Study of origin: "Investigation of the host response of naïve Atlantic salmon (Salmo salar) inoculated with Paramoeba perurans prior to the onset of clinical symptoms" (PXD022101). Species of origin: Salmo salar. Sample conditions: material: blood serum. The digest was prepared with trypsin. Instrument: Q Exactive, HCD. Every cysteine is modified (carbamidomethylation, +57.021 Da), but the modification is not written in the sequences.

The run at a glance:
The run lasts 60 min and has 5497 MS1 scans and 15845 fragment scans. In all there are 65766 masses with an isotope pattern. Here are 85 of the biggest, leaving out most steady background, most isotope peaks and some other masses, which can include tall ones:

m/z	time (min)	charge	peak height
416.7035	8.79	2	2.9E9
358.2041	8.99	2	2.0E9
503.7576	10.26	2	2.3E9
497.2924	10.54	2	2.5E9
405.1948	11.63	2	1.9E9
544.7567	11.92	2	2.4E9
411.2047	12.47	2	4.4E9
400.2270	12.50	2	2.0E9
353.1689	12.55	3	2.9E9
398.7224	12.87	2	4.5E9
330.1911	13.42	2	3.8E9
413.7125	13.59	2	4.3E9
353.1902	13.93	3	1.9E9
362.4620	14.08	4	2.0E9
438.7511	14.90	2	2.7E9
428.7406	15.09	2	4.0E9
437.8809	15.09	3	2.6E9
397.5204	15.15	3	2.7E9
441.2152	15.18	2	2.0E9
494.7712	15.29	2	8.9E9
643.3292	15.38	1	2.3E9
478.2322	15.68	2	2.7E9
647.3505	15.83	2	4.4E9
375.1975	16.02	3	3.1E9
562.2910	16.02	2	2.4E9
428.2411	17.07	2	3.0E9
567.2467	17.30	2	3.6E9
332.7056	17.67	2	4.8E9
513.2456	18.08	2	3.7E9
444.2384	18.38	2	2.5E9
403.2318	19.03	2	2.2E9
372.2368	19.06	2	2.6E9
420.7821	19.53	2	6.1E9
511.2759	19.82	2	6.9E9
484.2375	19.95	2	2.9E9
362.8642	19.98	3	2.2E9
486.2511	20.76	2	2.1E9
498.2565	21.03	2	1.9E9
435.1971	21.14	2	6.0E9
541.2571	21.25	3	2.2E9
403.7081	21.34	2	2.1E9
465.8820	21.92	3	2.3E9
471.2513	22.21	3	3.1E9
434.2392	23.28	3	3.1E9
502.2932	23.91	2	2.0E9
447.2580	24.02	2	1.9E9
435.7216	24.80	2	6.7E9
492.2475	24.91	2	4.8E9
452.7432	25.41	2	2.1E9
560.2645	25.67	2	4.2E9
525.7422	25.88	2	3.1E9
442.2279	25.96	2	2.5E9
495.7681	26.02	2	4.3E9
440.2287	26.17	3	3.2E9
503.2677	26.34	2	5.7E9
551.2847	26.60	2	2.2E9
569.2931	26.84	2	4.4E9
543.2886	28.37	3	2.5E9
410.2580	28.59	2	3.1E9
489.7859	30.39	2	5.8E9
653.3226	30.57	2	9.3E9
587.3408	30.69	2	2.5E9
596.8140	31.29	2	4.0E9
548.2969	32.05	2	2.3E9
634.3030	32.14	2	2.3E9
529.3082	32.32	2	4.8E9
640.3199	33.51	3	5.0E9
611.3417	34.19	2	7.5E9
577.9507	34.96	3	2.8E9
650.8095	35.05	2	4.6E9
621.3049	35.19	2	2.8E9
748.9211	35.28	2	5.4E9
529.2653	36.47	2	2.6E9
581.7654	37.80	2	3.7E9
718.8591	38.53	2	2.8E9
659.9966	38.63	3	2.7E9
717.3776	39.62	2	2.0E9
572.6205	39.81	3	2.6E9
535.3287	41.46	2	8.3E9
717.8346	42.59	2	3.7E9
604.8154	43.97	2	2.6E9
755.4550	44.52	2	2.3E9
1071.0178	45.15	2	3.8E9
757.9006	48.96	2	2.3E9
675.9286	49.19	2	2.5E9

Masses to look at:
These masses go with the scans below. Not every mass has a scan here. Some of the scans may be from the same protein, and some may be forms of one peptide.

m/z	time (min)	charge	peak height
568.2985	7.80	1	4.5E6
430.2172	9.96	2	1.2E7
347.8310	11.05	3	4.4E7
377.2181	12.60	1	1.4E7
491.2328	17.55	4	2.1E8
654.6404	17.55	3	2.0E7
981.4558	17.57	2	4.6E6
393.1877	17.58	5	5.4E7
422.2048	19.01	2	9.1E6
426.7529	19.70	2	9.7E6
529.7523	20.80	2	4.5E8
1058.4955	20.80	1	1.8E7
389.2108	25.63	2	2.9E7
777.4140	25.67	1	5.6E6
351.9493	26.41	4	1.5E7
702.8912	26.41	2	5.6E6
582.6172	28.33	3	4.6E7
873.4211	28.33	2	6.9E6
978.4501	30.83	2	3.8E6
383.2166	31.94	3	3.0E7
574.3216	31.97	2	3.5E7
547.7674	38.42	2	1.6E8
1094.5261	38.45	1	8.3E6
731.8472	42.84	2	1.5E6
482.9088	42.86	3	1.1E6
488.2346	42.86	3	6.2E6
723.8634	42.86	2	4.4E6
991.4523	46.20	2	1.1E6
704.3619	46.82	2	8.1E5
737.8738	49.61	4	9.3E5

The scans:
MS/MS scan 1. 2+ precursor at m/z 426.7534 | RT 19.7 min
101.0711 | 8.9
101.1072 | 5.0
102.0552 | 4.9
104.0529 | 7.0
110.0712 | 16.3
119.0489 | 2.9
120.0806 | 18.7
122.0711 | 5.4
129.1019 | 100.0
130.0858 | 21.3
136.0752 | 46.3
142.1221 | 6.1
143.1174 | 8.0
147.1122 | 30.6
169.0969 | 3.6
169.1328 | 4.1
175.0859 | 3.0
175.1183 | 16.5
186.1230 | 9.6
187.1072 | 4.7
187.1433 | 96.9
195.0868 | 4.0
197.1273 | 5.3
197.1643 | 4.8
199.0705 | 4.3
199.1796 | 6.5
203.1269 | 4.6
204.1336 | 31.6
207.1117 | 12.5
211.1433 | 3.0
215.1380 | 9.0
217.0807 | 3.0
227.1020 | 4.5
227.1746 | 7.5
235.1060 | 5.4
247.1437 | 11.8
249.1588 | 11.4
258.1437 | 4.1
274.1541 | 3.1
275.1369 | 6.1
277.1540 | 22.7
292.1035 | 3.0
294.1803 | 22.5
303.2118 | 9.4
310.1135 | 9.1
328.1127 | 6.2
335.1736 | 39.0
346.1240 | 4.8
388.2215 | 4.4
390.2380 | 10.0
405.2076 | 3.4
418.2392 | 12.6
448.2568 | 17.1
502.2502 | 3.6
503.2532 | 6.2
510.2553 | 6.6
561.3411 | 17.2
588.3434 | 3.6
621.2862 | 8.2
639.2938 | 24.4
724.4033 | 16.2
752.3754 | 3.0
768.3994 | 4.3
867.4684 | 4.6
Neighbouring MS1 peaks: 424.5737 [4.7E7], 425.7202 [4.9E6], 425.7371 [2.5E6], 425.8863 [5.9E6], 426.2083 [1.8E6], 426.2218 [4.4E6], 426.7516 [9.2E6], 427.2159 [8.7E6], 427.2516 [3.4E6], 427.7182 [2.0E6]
Match: KYLIMGK
P(correct): 99%
Next best: none
From: Complement C4 (LOC106573398, A0ABM3EVL7)
Matched peaks:
129.1019,y1-H2O
136.0752,Imm-Y
335.1736,y3
204.1336,y2
147.1122,y1
130.0858,y1-NH3
561.3411,y5
448.2568,y4
724.4033,y6
418.2392,p-NH3++
390.2380,int(YLI)
186.1230,y2-H2O
104.0529,Imm-M
275.1369,b2-NH3
101.1072,a1
187.1072,y2-NH3
388.2215,b3-NH3
274.1541,b2-H2O

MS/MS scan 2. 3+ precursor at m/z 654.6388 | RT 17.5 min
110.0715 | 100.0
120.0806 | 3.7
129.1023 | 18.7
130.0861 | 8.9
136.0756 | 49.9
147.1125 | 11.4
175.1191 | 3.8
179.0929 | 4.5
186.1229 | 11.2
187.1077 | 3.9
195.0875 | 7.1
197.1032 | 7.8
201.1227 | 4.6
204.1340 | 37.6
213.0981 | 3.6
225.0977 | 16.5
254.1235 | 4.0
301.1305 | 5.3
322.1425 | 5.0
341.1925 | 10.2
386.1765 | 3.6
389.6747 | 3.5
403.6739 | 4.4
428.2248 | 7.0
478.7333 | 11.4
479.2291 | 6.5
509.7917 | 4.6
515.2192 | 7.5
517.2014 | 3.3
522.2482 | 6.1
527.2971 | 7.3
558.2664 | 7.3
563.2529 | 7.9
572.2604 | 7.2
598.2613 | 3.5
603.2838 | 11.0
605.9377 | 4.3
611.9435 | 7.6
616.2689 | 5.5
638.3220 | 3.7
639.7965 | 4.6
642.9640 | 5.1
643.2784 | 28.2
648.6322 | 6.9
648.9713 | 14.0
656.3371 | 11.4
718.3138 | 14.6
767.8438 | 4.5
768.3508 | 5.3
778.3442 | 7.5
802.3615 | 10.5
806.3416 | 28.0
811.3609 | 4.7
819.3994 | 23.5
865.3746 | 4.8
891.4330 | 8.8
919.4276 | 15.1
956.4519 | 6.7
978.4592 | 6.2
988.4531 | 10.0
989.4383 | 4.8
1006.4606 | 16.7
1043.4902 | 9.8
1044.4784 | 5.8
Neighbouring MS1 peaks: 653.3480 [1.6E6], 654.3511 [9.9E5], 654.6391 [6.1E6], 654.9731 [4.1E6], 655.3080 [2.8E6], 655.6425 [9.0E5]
Match: NRDEQYISHYEVSHGK
P(correct): 99%
Next best: none
From: Complement C4 (LOC106573398, A0ABM3EVL7)
Matched peaks:
110.0715,Imm-H
136.0756,Imm-Y
204.1340,y2
643.2784,b5
806.3416,b6
819.3994,y7
129.1023,y1-H2O
1006.4606,b8
225.0977,int(SH)
919.4276,b7
718.3138,b11++
648.9713,p-NH3+++
478.7333,y8++
656.3371,y6
147.1125,y1
186.1229,y2-H2O
341.1925,y3
988.4531,b8-H2O
1043.4902,y9
130.0861,y1-NH3
891.4330,a7
563.2529,b9-H2O++
197.1032,int(SH-CO)
515.2192,b4
778.3442,a6
527.2971,y5
572.2604,b9++
195.0875,int(HG)
428.2248,y4
648.6322,p-H2O+++
956.4519,y8
978.4592,a8
522.2482,y9++
768.3508,b12++ isotope
301.1305,int(HY)
322.1425,b5++
989.4383,b8-NH3
811.3609,b13++
201.1227,int(IS)
767.8438,b12++
403.6739,b6++
254.1235,b2-NH3
187.1077,y2-NH3
638.3220,y6-H2O
386.1765,b3
517.2014,int(SHYE)

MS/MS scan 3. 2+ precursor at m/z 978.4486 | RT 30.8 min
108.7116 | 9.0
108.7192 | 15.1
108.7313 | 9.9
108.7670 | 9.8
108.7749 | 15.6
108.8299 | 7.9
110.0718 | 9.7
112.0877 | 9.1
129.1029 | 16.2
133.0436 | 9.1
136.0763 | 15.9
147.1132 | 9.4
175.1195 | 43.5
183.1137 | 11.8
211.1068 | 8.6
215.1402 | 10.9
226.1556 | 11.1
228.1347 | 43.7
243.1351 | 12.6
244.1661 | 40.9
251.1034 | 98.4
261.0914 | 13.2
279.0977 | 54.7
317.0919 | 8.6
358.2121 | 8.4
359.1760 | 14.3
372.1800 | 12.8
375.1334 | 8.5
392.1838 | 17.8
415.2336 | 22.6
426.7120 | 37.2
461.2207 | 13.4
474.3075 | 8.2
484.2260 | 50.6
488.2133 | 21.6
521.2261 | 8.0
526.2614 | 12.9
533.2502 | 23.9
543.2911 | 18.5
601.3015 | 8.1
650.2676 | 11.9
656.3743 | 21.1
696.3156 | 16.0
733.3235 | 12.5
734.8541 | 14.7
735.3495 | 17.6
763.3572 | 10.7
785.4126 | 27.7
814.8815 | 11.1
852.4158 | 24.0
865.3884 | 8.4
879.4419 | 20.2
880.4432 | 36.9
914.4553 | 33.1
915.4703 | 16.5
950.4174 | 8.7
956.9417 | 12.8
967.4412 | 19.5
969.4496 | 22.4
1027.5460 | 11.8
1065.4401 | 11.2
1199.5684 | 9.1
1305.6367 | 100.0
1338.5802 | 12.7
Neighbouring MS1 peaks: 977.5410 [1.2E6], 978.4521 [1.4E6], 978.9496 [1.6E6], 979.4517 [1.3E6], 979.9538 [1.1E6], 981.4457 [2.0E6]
Match: LNMELSSVDDRYPTCR
P(correct): 99%
Next best: none
From: NAD(P)(+)--arginine ADP-ribosyltransferase (LOC106602776, A0A1S3RFN6)
Matched peaks:
228.1347,b2
175.1195,y1
852.4158,y6
533.2502,y4
969.4496,p-H2O++
488.2133,b4
967.4412,y7
735.3495,y12++ isotope
696.3156,y5
136.0763,Imm-Y
734.8541,y12++
359.1760,b3
1338.5802,y11-NH3
1065.4401,y8-NH3
112.0877,Imm-R-NH3
133.0436,Imm-C(cam)
950.4174,y7-NH3
211.1068,b2-NH3
375.1334,int(NME)
601.3015,b5

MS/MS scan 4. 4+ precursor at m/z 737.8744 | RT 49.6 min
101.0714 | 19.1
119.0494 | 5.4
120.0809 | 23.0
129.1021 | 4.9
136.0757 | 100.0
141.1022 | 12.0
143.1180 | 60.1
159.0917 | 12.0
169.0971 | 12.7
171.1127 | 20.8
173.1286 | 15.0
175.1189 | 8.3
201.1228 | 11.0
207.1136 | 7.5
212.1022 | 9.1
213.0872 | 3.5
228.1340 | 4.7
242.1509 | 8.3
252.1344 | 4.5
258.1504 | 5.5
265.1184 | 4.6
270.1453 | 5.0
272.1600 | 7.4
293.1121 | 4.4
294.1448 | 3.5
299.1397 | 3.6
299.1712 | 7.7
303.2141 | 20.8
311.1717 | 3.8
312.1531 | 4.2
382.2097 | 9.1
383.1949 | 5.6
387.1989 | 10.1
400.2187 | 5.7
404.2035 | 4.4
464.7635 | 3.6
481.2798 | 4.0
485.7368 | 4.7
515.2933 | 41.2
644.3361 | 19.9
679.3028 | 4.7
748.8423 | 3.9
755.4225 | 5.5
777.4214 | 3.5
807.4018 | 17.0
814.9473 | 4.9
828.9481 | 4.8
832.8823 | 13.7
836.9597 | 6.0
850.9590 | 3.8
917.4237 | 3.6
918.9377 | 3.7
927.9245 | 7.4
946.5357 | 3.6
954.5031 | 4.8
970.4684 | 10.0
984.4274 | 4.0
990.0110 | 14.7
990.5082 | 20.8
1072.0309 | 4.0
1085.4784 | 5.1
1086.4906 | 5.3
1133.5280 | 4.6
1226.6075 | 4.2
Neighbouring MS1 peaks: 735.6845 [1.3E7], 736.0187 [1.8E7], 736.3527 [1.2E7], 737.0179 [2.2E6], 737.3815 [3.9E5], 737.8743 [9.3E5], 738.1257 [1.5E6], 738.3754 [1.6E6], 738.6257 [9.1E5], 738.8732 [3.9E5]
Match: no reliable match

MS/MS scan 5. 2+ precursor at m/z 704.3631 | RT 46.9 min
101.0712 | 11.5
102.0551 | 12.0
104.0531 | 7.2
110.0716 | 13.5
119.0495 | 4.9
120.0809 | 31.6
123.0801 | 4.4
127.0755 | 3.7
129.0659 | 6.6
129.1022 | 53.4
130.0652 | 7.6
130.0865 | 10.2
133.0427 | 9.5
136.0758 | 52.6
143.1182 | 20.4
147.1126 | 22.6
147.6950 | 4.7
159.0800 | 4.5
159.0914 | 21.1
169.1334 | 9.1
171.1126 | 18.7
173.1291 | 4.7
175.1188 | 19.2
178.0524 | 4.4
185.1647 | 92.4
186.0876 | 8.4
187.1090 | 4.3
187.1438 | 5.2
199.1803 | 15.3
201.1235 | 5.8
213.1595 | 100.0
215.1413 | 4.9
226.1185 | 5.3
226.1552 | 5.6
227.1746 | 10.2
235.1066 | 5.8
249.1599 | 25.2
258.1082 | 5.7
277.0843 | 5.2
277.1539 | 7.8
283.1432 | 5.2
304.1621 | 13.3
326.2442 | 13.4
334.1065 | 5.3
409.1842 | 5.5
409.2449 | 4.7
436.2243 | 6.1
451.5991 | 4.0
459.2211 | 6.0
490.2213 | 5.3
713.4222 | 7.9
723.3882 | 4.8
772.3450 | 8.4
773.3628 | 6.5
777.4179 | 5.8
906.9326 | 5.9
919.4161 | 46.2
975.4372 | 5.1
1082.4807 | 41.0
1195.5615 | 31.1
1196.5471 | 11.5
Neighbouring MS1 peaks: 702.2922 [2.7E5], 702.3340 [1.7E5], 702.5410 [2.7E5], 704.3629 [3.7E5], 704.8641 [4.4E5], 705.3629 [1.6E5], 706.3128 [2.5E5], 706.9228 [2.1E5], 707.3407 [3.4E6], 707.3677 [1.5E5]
Match: VLLYFN[Ammonia-loss]EIEER
P(correct): 70%
Next best: none
From: Complement C4 (LOC106573398, A0ABM3EVL7), if the peptide is right
Matched peaks:
213.1595,b2
185.1647,a2
136.0758,Imm-Y
919.4161,y7
1082.4807,y8
120.0809,Imm-F
1195.5615,y9
249.1599,int(LY-CO)
175.1188,y1
199.1803,int(LL-CO)
326.2442,b3
304.1621,y2
102.0551,Imm-E
227.1746,int(LL)
772.3450,y6
277.1539,int(LY)

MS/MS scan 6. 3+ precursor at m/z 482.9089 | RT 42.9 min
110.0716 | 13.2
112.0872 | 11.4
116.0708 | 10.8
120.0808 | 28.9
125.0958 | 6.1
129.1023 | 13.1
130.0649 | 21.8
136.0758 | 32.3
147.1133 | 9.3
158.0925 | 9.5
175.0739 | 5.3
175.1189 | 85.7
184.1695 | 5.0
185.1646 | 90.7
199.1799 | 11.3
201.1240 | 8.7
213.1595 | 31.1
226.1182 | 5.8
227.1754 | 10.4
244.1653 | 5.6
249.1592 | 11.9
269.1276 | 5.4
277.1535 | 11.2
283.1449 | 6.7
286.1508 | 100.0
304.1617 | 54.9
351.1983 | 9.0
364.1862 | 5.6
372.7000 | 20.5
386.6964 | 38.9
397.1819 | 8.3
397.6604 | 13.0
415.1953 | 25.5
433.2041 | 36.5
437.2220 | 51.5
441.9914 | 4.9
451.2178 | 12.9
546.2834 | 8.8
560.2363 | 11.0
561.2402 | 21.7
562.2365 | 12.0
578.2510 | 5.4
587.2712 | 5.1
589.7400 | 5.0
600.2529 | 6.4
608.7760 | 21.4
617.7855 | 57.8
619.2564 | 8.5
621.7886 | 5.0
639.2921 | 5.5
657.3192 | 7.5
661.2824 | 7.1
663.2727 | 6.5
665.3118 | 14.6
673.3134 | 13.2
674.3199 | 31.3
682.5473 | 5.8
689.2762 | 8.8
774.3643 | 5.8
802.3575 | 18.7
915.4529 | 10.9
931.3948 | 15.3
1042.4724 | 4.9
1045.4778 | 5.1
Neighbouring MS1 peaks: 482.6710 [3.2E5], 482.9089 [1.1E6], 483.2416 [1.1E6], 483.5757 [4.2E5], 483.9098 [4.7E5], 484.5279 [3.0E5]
Match: VLLYFNEIEER, carrying a sodium ion in place of a proton (+21.982 Da) at an undetermined site
P(correct): 90%
Next best: none
From: Complement C4 (LOC106573398, A0ABM3EVL7)
Matched peaks:
286.1508,y2-H2O
185.1646,a2
175.1189,y1
617.7855,y9++
304.1617,y2
433.2041,y3
136.0758,Imm-Y
674.3199,y10++
213.1595,b2
120.0808,Imm-F
415.1953,y3-H2O
561.2402,y8++
608.7760,y9-H2O++
397.6604,y6-NH3++
249.1592,int(LY-CO)
112.0872,Imm-R-NH3
199.1799,int(LL-CO)
277.1535,int(LY)
227.1754,int(LL)
158.0925,y1-NH3
546.2834,y4
397.1819,y6-H2O++

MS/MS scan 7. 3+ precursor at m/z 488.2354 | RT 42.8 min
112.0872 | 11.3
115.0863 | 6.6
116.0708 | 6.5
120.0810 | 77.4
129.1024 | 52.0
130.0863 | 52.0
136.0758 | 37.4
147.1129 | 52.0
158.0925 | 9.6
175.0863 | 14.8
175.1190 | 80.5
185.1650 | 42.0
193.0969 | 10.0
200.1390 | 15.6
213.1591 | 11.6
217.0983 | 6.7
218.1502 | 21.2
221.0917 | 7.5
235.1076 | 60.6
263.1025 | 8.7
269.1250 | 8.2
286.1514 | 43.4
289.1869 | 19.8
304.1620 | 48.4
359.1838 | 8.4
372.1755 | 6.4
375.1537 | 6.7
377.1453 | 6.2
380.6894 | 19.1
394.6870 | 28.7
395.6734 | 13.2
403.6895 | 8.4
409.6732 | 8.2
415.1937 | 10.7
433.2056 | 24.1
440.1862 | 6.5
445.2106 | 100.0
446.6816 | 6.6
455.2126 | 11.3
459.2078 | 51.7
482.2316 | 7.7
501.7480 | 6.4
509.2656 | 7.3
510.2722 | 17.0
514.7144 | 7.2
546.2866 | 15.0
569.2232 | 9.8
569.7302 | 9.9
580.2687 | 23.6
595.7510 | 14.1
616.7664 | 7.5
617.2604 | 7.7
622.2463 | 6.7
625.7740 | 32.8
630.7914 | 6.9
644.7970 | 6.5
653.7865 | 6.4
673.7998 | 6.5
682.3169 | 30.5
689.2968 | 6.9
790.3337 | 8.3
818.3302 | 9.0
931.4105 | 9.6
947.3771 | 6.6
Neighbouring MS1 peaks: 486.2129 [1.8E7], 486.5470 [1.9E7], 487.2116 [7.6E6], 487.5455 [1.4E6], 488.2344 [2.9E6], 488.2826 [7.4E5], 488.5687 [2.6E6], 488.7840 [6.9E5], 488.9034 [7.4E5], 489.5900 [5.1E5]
Relative to scan 6, this peptide measures about 15.98 Da heavier. Recurring here: that scan's b2, y1, y2, y3 and y4. Moved by the same mass, divided by the ion's charge: scan 6's y8++ to 569.2232, y9++ to 625.7740, y10++ to 682.3169.
Match: VLLYFNEIEER with a calcium ion in place of two protons (+37.947 Da); the site is not settled
P(correct): 90%
Next best: none
From: Complement C4 (LOC106573398, A0ABM3EVL7)
Matched peaks:
175.1190,y1
120.0810,Imm-F
304.1620,y2
286.1514,y2-H2O
185.1650,a2
136.0758,Imm-Y
625.7740,y9++
682.3169,y10++
433.2056,y3
546.2866,y4
213.1591,b2
455.2126,y10+++
112.0872,Imm-R-NH3
415.1937,y3-H2O
569.7302,y8++ isotope
569.2232,y8++
158.0925,y1-NH3
482.2316,p-H2O+++
617.2604,y9-NH3++
616.7664,y9-H2O++
673.7998,y10-NH3++
372.1755,int(IEE)

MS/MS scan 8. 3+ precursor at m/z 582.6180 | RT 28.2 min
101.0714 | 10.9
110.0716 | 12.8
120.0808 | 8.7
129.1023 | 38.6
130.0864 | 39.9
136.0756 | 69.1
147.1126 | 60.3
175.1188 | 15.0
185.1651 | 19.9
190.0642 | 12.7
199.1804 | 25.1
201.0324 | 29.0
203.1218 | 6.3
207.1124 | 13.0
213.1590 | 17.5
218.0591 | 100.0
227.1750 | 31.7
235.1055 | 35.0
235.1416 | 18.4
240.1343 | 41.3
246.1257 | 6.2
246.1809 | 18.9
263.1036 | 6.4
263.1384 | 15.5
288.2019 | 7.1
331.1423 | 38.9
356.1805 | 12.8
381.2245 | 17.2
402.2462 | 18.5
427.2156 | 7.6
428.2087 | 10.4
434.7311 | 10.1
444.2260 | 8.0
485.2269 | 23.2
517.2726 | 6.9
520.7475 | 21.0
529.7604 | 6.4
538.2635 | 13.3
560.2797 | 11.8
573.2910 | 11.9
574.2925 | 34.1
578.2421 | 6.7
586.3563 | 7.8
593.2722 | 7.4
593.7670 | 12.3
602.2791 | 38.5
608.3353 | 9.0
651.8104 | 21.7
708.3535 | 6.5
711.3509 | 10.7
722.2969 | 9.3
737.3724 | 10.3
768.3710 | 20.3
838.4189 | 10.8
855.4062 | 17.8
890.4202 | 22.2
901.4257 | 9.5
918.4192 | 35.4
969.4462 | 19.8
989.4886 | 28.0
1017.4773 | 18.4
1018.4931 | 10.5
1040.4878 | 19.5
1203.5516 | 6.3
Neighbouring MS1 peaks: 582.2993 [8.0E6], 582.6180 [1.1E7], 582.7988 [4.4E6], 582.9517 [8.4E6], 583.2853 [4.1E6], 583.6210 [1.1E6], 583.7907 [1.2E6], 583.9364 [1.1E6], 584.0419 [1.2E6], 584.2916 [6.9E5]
Match: GCLLVYANSGHGDNLR
P(correct): 99%
Next best: none
From: NAD(P)(+)--arginine ADP-ribosyltransferase (LOC106602776, A0A1S3RFN6)
Matched peaks:
218.0591,b2
136.0756,Imm-Y
331.1423,b3
602.2791,y11++
235.1055,int(YA)
574.2925,y5
227.1750,int(LL)
199.1804,int(LL-CO)
485.2269,y9++
651.8104,y12++
520.7475,y10++
768.3710,y7
185.1651,int(LV-CO)
969.4462,y9
1040.4878,y10
402.2462,y3
235.1416,int(VY-CO)
1017.4773,b10-H2O
855.4062,y8
213.1590,int(LV)
263.1384,int(VY)
175.1188,y1
207.1124,int(YA-CO)
110.0716,Imm-H
356.1805,y6++
190.0642,a2
593.7670,y11-NH3++
711.3509,y6
428.2087,y8++
444.2260,b4
593.2722,y11-H2O++
288.2019,y2
517.2726,y4
708.3535,y13++
1203.5516,y11

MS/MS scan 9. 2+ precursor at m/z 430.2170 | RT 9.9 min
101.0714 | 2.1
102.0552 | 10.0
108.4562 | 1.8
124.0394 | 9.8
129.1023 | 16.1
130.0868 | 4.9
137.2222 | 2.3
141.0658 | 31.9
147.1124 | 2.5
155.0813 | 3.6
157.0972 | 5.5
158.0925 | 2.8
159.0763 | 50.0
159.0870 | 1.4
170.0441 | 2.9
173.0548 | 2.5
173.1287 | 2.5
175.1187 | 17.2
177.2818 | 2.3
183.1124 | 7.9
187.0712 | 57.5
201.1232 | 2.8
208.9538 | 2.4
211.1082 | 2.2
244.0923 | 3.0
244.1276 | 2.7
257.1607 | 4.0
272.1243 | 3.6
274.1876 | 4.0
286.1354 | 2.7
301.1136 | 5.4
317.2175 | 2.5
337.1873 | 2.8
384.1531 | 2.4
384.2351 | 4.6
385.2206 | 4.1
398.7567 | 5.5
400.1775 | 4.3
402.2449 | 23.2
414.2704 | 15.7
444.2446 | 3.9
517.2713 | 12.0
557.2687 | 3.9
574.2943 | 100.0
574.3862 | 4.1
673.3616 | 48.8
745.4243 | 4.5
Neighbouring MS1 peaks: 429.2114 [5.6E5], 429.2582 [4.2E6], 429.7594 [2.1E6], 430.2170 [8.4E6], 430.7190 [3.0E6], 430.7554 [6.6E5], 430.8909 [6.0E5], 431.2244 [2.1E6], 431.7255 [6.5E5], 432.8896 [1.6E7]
Match: GEVGDQVR
P(correct): 99%
Next best: none
From: NAD(P)(+)--arginine ADP-ribosyltransferase (LOC106602776, A0A1S3RFN6)
Matched peaks:
574.2943,y5
187.0712,b2
159.0763,a2
673.3616,y6
402.2449,y3
175.1187,y1
129.1023,int(VG-CO)
517.2713,y4
102.0552,Imm-E
157.0972,int(VG)
301.1136,int(GDQ)
384.2351,y3-H2O
385.2206,y3-NH3
257.1607,y2-NH3
274.1876,y2
557.2687,y5-NH3
272.1243,int(VGD)
244.0923,int(DQ)
158.0925,y1-NH3
337.1873,y6++
286.1354,b3
173.0548,int(GD)
101.0714,Imm-Q

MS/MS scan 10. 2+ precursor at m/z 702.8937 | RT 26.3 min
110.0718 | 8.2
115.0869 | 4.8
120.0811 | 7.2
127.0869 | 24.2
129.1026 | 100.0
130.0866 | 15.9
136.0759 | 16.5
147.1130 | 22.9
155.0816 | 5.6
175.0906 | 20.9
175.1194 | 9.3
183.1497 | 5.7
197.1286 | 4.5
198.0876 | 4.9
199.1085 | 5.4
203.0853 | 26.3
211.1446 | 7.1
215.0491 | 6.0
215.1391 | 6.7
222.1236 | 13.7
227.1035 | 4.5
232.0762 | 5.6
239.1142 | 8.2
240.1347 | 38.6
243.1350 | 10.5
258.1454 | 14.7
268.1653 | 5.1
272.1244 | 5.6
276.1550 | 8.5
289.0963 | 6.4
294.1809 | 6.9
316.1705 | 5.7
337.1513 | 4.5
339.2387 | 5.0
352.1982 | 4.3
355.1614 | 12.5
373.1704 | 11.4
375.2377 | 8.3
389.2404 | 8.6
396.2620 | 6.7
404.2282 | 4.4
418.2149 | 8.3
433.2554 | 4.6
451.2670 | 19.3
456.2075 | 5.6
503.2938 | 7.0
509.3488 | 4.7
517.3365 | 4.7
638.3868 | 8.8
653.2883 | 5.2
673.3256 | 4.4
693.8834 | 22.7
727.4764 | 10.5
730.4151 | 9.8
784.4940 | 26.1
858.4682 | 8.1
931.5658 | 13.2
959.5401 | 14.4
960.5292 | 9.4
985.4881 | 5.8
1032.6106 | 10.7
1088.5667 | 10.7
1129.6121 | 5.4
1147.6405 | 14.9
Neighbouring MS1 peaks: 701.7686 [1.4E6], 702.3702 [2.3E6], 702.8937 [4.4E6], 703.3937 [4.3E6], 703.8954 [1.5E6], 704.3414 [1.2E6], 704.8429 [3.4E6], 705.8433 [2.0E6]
Match: EKDTFGPLKLEK
P(correct): 90%
Next best: none
From: Complement C4 (LOC106573398, A0ABM3EVL7)
Matched peaks:
129.1026,y1-H2O
240.1347,b2-H2O
784.4940,y7
147.1130,y1
693.8834,p-H2O++
130.0866,y1-NH3
1147.6405,y10
258.1454,b2
931.5658,y8
355.1614,b3-H2O
373.1704,b3
1032.6106,y9
727.4764,y6
389.2404,y3
276.1550,y2
120.0811,Imm-F
396.2620,int(GPLK)
456.2075,b4-H2O
1129.6121,b10
268.1653,int(GPL)
339.2387,int(PLK)
517.3365,y4
Looks chimeric with: AMLETQNIQTVR, 2+, precursor 702.37. Ions: y1 175.1194, b2 203.0853, b3 316.1705, y3 375.2377, y4 503.2938, y9 1088.5667

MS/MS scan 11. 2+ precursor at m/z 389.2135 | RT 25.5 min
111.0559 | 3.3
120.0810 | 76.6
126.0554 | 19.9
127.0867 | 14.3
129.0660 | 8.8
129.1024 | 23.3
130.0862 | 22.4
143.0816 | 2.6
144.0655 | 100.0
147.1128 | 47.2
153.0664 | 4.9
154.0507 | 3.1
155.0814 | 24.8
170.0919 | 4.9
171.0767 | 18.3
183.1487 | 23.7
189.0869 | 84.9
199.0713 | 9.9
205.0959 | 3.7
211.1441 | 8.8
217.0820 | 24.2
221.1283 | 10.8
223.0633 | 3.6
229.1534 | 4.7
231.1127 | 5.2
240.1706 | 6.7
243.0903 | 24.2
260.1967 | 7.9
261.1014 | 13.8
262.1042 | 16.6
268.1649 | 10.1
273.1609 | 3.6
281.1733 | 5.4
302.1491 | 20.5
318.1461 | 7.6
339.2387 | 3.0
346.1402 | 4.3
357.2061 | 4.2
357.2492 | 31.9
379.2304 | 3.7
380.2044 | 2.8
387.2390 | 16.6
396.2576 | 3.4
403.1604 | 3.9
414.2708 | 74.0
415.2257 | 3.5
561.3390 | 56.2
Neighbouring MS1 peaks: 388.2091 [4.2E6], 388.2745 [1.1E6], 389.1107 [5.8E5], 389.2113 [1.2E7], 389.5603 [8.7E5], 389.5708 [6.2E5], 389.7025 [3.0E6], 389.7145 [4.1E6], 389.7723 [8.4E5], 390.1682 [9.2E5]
Match: DTFGPLK
P(correct): 90%
Next best: none
From: Complement C4 (LOC106573398, A0ABM3EVL7)
Matched peaks:
189.0869,a2
120.0810,Imm-F
414.2708,y4
561.3390,y5
147.1128,y1
357.2492,y3
155.0814,int(GP)
217.0820,b2
183.1487,int(PL-CO)
129.1024,y1-H2O
130.0862,y1-NH3
302.1491,int(FGP)
127.0867,int(GP-CO)
268.1649,int(GPL)
199.0713,b2-H2O
211.1441,int(PL)
260.1967,y2
281.1733,y5++
346.1402,b3-H2O
403.1604,b4-H2O
205.0959,int(FG)
396.2576,y4-H2O
339.2387,y3-H2O
380.2044,p-H2O++

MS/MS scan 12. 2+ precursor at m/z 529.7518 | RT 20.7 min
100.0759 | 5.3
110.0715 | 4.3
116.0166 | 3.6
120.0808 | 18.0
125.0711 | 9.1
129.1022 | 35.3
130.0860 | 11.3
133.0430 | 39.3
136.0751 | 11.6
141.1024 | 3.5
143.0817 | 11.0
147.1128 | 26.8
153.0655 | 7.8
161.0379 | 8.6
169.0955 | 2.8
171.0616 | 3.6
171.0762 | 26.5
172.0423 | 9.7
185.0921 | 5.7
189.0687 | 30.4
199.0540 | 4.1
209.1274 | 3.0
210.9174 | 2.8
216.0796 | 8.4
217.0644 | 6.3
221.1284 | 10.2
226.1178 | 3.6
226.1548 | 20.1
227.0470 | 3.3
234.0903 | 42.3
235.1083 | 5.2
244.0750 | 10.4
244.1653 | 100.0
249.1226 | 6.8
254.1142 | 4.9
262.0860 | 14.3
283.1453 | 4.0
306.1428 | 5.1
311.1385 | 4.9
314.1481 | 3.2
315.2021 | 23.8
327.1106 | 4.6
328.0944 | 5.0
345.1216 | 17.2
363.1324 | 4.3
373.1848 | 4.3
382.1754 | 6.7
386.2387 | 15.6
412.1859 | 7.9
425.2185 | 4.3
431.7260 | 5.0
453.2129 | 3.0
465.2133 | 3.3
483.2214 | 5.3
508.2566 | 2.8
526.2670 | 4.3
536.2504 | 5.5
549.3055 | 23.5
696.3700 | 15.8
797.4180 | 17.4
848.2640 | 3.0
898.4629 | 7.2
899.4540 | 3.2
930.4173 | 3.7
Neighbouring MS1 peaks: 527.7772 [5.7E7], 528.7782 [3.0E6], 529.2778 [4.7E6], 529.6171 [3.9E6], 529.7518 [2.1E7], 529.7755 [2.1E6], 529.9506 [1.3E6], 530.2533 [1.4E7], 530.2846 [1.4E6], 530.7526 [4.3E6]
Match: CTTFYAAPK
P(correct): 99%
Next best: none
From: Complement C4 (LOC106573398, A0ABM3EVL7)
Matched peaks:
244.1653,y2
234.0903,a2
133.0430,a1
129.1022,y1-H2O
147.1128,y1
315.2021,y3
549.3055,y5
226.1548,y2-H2O
120.0808,Imm-F
797.4180,y7
345.1216,b3-H2O
696.3700,y6
386.2387,y4
262.0860,b2
136.0751,Imm-Y
130.0860,y1-NH3
143.0817,int(AA)
244.0750,b2-H2O
221.1284,int(TF-CO)
412.1859,int(TFY)
898.4629,y8
249.1226,int(TF)
382.1754,int(FYA)
483.2214,int(TFYA)
235.1083,int(YA)
306.1428,int(YAA)
311.1385,int(FY)
363.1324,b3
283.1453,int(FY-CO)
141.1024,int(AP-CO)
453.2129,int(FYAA)
169.0955,int(AP)

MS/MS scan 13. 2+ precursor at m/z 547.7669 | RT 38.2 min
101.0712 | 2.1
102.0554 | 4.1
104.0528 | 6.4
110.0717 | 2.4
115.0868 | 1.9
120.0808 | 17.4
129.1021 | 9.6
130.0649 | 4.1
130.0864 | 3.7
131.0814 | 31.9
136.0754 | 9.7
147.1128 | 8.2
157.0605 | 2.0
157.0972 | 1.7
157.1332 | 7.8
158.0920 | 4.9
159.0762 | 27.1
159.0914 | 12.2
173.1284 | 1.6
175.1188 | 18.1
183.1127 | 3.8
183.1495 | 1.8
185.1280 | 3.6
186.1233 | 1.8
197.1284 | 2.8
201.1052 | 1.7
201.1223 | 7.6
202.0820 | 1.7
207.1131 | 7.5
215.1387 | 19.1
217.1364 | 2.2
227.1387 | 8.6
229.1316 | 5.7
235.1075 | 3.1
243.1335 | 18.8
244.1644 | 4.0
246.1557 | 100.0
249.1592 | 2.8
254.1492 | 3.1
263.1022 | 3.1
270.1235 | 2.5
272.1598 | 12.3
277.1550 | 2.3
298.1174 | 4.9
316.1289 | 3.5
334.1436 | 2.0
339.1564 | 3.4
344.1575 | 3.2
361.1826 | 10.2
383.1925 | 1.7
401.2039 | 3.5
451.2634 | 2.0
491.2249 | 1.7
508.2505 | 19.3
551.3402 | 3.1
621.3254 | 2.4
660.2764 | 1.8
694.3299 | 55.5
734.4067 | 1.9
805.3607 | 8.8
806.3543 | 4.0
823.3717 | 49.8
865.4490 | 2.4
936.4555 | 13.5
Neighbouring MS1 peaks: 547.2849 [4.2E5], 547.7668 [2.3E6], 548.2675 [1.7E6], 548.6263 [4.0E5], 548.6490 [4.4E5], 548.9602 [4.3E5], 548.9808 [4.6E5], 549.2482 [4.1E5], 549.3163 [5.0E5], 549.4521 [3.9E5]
Match: SAIEWFDAR
P(correct): 99%
Next best: none
From: Complement C4 (LOC106573398, A0ABM3EVL7)
Matched peaks:
246.1557,y2
694.3299,y5
823.3717,y6
131.0814,a2
159.0762,b2
508.2505,y4
215.1387,int(IE-CO)
243.1335,int(IE)
175.1188,y1
120.0808,Imm-F
936.4555,y7
272.1598,b3
159.0914,Imm-W
361.1826,y3
805.3607,y6-H2O
157.1332,int(AI-CO)
229.1316,y2-NH3
158.0920,y1-NH3
298.1174,int(EW-H2O)
102.0554,Imm-E
244.1644,a3
185.1280,int(AI)
401.2039,b4
316.1289,int(EW)
339.1564,y5-NH3++
344.1575,y3-NH3
254.1492,b3-H2O
263.1022,int(FD)
235.1075,int(FD-CO)
383.1925,b4-H2O
491.2249,y4-NH3

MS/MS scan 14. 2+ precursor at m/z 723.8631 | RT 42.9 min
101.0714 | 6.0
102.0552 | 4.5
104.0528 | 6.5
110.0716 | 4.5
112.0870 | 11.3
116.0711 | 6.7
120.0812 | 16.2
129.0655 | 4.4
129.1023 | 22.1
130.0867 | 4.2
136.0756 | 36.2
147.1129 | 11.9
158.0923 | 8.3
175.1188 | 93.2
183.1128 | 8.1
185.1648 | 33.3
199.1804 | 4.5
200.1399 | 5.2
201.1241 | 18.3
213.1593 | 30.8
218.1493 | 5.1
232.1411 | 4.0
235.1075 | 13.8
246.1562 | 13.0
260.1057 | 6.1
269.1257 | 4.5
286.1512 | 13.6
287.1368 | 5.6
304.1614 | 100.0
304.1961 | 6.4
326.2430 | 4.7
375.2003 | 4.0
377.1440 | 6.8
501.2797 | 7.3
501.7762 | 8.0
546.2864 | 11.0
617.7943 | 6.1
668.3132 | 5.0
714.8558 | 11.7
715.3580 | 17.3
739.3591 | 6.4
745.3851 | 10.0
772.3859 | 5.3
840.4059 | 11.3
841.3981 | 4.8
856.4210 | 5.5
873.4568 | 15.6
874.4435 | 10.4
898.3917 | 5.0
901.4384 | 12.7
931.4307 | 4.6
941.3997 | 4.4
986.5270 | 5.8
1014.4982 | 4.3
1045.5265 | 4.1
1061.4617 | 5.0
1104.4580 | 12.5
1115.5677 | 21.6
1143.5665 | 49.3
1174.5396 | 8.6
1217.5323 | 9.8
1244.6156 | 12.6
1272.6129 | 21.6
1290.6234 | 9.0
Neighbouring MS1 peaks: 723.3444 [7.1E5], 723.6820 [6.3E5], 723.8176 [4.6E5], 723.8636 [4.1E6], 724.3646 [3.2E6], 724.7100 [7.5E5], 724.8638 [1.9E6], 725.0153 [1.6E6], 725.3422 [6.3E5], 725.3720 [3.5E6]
Same neutral mass as scan 6, in a different charge state and at about the same time. The peaks in common include scan 6's b2, y1, y2, y4 and y9++.
Match: VLLYFNEIEER with a sodium ion in place of a proton (+21.982 Da); the site is not settled
P(correct): 90%
Next best: none
From: Complement C4 (LOC106573398, A0ABM3EVL7)
Matched peaks:
304.1614,y2
175.1188,y1
1143.5665,b9
136.0756,Imm-Y
185.1648,a2
213.1593,b2
1115.5677,a9
1272.6129,b10
715.3580,p-NH3++
120.0812,Imm-F
286.1512,y2-H2O
901.4384,b7
1244.6156,a10
1104.4580,y8-NH3
714.8558,p-H2O++
112.0870,Imm-R-NH3
546.2864,y4
1217.5323,y9-NH3
158.0923,y1-NH3
617.7943,y9++
287.1368,y2-NH3
326.2430,b3
102.0552,Imm-E
941.3997,y7-NH3

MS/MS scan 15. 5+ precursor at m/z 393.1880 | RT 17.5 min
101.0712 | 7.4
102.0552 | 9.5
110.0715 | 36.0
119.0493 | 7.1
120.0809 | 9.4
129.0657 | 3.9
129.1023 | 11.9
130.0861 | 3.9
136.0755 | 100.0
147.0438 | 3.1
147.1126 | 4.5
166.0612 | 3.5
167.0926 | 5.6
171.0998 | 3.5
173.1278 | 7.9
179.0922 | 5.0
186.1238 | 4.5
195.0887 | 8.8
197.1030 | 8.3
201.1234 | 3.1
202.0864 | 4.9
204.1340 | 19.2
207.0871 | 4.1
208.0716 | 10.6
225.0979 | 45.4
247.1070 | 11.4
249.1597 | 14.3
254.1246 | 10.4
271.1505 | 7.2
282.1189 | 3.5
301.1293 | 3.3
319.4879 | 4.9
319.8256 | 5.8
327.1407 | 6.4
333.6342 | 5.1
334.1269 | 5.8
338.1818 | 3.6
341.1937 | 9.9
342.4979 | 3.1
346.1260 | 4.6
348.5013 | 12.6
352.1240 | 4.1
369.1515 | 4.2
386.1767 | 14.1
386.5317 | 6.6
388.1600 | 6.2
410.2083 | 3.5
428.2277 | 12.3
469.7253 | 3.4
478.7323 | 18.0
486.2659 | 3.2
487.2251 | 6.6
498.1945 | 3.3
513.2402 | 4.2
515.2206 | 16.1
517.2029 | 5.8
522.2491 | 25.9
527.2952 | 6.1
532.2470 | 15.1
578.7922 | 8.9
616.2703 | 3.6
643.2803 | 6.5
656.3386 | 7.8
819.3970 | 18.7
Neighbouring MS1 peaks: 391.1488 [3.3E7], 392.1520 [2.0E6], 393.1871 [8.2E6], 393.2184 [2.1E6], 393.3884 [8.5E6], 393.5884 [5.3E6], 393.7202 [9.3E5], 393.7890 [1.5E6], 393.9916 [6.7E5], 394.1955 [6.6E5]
The same neutral mass as scan 2, at another charge and at about the same time. Shared peaks include scan 2's y2, y3, y4, y5, y6, y7, y8++ and y9++.
Match: NRDEQYISHYEVSHGK
P(correct): 99%
Next best: none
From: Complement C4 (LOC106573398, A0ABM3EVL7)
Matched peaks:
136.0755,Imm-Y
225.0979,int(SH)
110.0715,Imm-H
522.2491,y9++
204.1340,y2
819.3970,y7
478.7323,y8++
515.2206,b4
386.1767,b3
348.5013,y9+++
428.2277,y4
129.1023,y1-H2O
254.1246,b2-NH3
341.1937,y3
102.0552,Imm-E
578.7922,y10++
195.0887,int(HG)
197.1030,int(SH-CO)
173.1278,int(IS-CO)
656.3386,y6
101.0712,Imm-Q
271.1505,b2
487.2251,a4
643.2803,b5
388.1600,int(SHY)
527.2952,y5
319.8256,y8+++ isotope
517.2029,int(SHYE)
167.0926,int(HG-CO)
319.4879,y8+++
147.1126,y1
186.1238,y2-H2O
513.2402,y9-H2O++
369.1515,b3-NH3
207.0871,int(SH-H2O)
130.0861,y1-NH3
338.1818,int(ISH)
410.2083,y7++
282.1189,int(SHG)
171.0998,y3++
469.7253,y8-H2O++
498.1945,b4-NH3
301.1293,int(HY)
201.1234,int(IS)

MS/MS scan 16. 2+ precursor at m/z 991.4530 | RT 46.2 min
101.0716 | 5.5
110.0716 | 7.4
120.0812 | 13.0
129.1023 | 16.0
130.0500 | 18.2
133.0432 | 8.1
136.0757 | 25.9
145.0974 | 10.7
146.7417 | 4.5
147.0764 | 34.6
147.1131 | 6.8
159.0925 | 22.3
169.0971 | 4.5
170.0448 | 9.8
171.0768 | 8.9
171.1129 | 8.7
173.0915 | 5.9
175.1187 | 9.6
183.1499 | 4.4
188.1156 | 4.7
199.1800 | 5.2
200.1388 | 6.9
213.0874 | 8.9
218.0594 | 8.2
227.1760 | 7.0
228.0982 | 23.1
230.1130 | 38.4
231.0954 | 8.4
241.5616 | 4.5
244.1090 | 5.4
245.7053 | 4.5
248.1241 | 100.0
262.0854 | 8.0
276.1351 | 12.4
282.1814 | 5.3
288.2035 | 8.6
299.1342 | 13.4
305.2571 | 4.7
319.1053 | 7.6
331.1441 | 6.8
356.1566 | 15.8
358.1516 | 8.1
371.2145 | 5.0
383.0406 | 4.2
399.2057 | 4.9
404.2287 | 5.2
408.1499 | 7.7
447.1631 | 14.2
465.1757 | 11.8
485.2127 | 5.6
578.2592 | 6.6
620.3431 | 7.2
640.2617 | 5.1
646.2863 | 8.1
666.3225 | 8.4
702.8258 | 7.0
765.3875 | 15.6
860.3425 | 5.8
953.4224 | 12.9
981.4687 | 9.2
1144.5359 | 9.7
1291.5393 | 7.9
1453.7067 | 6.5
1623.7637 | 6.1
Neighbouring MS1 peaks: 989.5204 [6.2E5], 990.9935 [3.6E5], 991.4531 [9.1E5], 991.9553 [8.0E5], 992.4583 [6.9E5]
Match: KFQDFVSEYM[Oxidation]LIGCTQ
P(correct): 99%
Next best: none
From: Complement C4 (LOC106573398, A0ABM3EVL7)
Matched peaks:
248.1241,y2
230.1130,y2-H2O
147.0764,y1
136.0757,Imm-Y
130.0500,y1-NH3
765.3875,b6
447.1631,y4-H2O
120.0812,Imm-F
276.1351,int(FQ)
465.1757,y4
1144.5359,b9
981.4687,b8
171.1129,int(IG)
666.3225,b5
231.0954,y2-NH3
218.0594,int(GC)
646.2863,b10++
133.0432,Imm-C(cam)
262.0854,int(CT)
408.1499,y3
319.1053,int(GCT)
702.8258,b11++
227.1760,int(LI)
331.1441,int(IGC)
578.2592,y5
101.0716,Imm-Q
199.1800,int(LI-CO)
404.2287,b3

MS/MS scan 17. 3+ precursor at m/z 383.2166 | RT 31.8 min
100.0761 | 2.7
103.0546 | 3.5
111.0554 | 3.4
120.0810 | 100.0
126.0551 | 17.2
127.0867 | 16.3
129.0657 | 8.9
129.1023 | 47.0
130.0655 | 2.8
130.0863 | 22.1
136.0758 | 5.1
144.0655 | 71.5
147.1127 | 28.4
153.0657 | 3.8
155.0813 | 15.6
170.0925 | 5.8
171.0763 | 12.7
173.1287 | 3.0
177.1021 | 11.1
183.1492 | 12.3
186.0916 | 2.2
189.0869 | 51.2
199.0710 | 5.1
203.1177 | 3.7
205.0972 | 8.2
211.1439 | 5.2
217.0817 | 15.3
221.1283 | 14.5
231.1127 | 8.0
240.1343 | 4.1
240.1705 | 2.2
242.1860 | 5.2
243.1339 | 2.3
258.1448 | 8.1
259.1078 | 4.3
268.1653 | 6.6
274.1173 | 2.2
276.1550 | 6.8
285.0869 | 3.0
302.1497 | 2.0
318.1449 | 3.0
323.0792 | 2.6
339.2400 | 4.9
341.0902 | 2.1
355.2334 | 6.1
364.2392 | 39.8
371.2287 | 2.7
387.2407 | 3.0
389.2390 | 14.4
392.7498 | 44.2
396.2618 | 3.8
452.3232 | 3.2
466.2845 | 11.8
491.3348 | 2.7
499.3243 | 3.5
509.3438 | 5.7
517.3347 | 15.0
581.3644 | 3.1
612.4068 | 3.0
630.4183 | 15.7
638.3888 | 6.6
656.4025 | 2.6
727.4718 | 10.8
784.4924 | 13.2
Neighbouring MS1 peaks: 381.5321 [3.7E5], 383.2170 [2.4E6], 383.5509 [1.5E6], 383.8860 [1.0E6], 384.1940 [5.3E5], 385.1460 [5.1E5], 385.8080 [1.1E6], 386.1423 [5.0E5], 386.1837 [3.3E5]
Relative to scan 10, the neutral mass is about 257.14 Da lighter. Shared peaks include that scan's y1, y2, y3, y4, y6 and y7.
Match: DTFGPLKLEK
P(correct): 99%
Next best: none
From: Complement C4 (LOC106573398, A0ABM3EVL7)
Matched peaks:
120.0810,Imm-F
189.0869,a2
129.1023,y1-H2O
392.7498,y7++
364.2392,y6++
147.1127,y1
130.0863,y1-NH3
127.0867,int(GP-CO)
630.4183,y5
155.0813,int(GP)
217.0817,b2
517.3347,y4
389.2390,y3
784.4924,y7
183.1492,int(PL-CO)
466.2845,y8++
177.1021,int(FG-CO)
727.4718,y6
205.0972,int(FG)
258.1448,y2-H2O
276.1550,y2
268.1653,int(GPL)
355.2334,y6-H2O++
211.1439,int(PL)
242.1860,int(LK)
199.0710,b2-H2O
339.2400,int(PLK)
396.2618,int(GPLK)
499.3243,y4-H2O
452.3232,int(PLKL)
581.3644,int(PLKLE)
612.4068,y5-H2O
371.2287,y3-H2O
243.1339,int(LE)
302.1497,int(FGP)

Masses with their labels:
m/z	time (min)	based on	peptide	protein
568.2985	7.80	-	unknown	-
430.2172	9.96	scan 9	GEVGDQVR	NAD(P)(+)--arginine ADP-ribosyltransferase (A0A1S3RFN6)
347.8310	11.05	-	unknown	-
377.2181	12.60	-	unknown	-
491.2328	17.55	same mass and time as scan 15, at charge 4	NRDEQYISHYEVSHGK	Complement C4 (A0ABM3EVL7)
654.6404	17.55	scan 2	NRDEQYISHYEVSHGK	Complement C4 (A0ABM3EVL7)
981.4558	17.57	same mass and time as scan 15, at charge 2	NRDEQYISHYEVSHGK	Complement C4 (A0ABM3EVL7)
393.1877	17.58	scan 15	NRDEQYISHYEVSHGK	Complement C4 (A0ABM3EVL7)
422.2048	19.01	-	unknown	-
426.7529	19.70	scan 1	KYLIMGK	Complement C4 (A0ABM3EVL7)
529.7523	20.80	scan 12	CTTFYAAPK	Complement C4 (A0ABM3EVL7)
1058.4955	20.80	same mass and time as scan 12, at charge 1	CTTFYAAPK	Complement C4 (A0ABM3EVL7)
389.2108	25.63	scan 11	DTFGPLK	Complement C4 (A0ABM3EVL7)
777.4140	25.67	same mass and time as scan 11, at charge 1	DTFGPLK	Complement C4 (A0ABM3EVL7)
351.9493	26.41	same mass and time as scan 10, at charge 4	EKDTFGPLKLEK	Complement C4 (A0ABM3EVL7)
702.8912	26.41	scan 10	EKDTFGPLKLEK	Complement C4 (A0ABM3EVL7)
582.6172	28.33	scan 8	GCLLVYANSGHGDNLR	NAD(P)(+)--arginine ADP-ribosyltransferase (A0A1S3RFN6)
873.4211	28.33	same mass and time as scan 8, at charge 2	GCLLVYANSGHGDNLR	NAD(P)(+)--arginine ADP-ribosyltransferase (A0A1S3RFN6)
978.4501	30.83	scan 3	LNMELSSVDDRYPTCR	NAD(P)(+)--arginine ADP-ribosyltransferase (A0A1S3RFN6)
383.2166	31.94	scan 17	DTFGPLKLEK	Complement C4 (A0ABM3EVL7)
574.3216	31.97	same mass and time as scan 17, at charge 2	DTFGPLKLEK	Complement C4 (A0ABM3EVL7)
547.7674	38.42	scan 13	SAIEWFDAR	Complement C4 (A0ABM3EVL7)
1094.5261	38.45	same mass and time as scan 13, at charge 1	SAIEWFDAR	Complement C4 (A0ABM3EVL7)
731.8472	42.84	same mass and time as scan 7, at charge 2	VLLYFNEIEER, carrying a calcium ion in place of two protons (+37.947 Da) at an undetermined site	Complement C4 (A0ABM3EVL7)
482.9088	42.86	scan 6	VLLYFNEIEER and a sodium ion in place of a proton (+21.982 Da), position not fixed by the fragments	Complement C4 (A0ABM3EVL7)
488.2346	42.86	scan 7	VLLYFNEIEER plus a calcium ion in place of two protons (+37.947 Da), site not determined	Complement C4 (A0ABM3EVL7)
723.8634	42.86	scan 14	VLLYFNEIEER plus a sodium ion in place of a proton (+21.982 Da), site not determined	Complement C4 (A0ABM3EVL7)
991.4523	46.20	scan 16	KFQDFVSEYM[Oxidation]LIGCTQ	Complement C4 (A0ABM3EVL7)
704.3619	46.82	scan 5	VLLYFN[Ammonia-loss]EIEER (uncertain)	Complement C4 (A0ABM3EVL7), if the peptide is right
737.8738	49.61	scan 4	unknown	-

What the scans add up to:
- Scans 1, 2, 6, 7, 10, 11, 12, 13, 14, 15, 16 and 17: 9 peptides of Complement C4 (LOC106573398, A0ABM3EVL7). These scans cover residues 1423-1431, 1488-1514, 1547-1555, 1579-1590, 1662-1668 and 1709-1724 of its 1724 residues. Scan 5 may belong here too.
- Scans 3, 8 and 9: 3 peptides of NAD(P)(+)--arginine ADP-ribosyltransferase (LOC106602776, A0A1S3RFN6). These scans cover residues 32-47 and 158-181 of its 272 residues.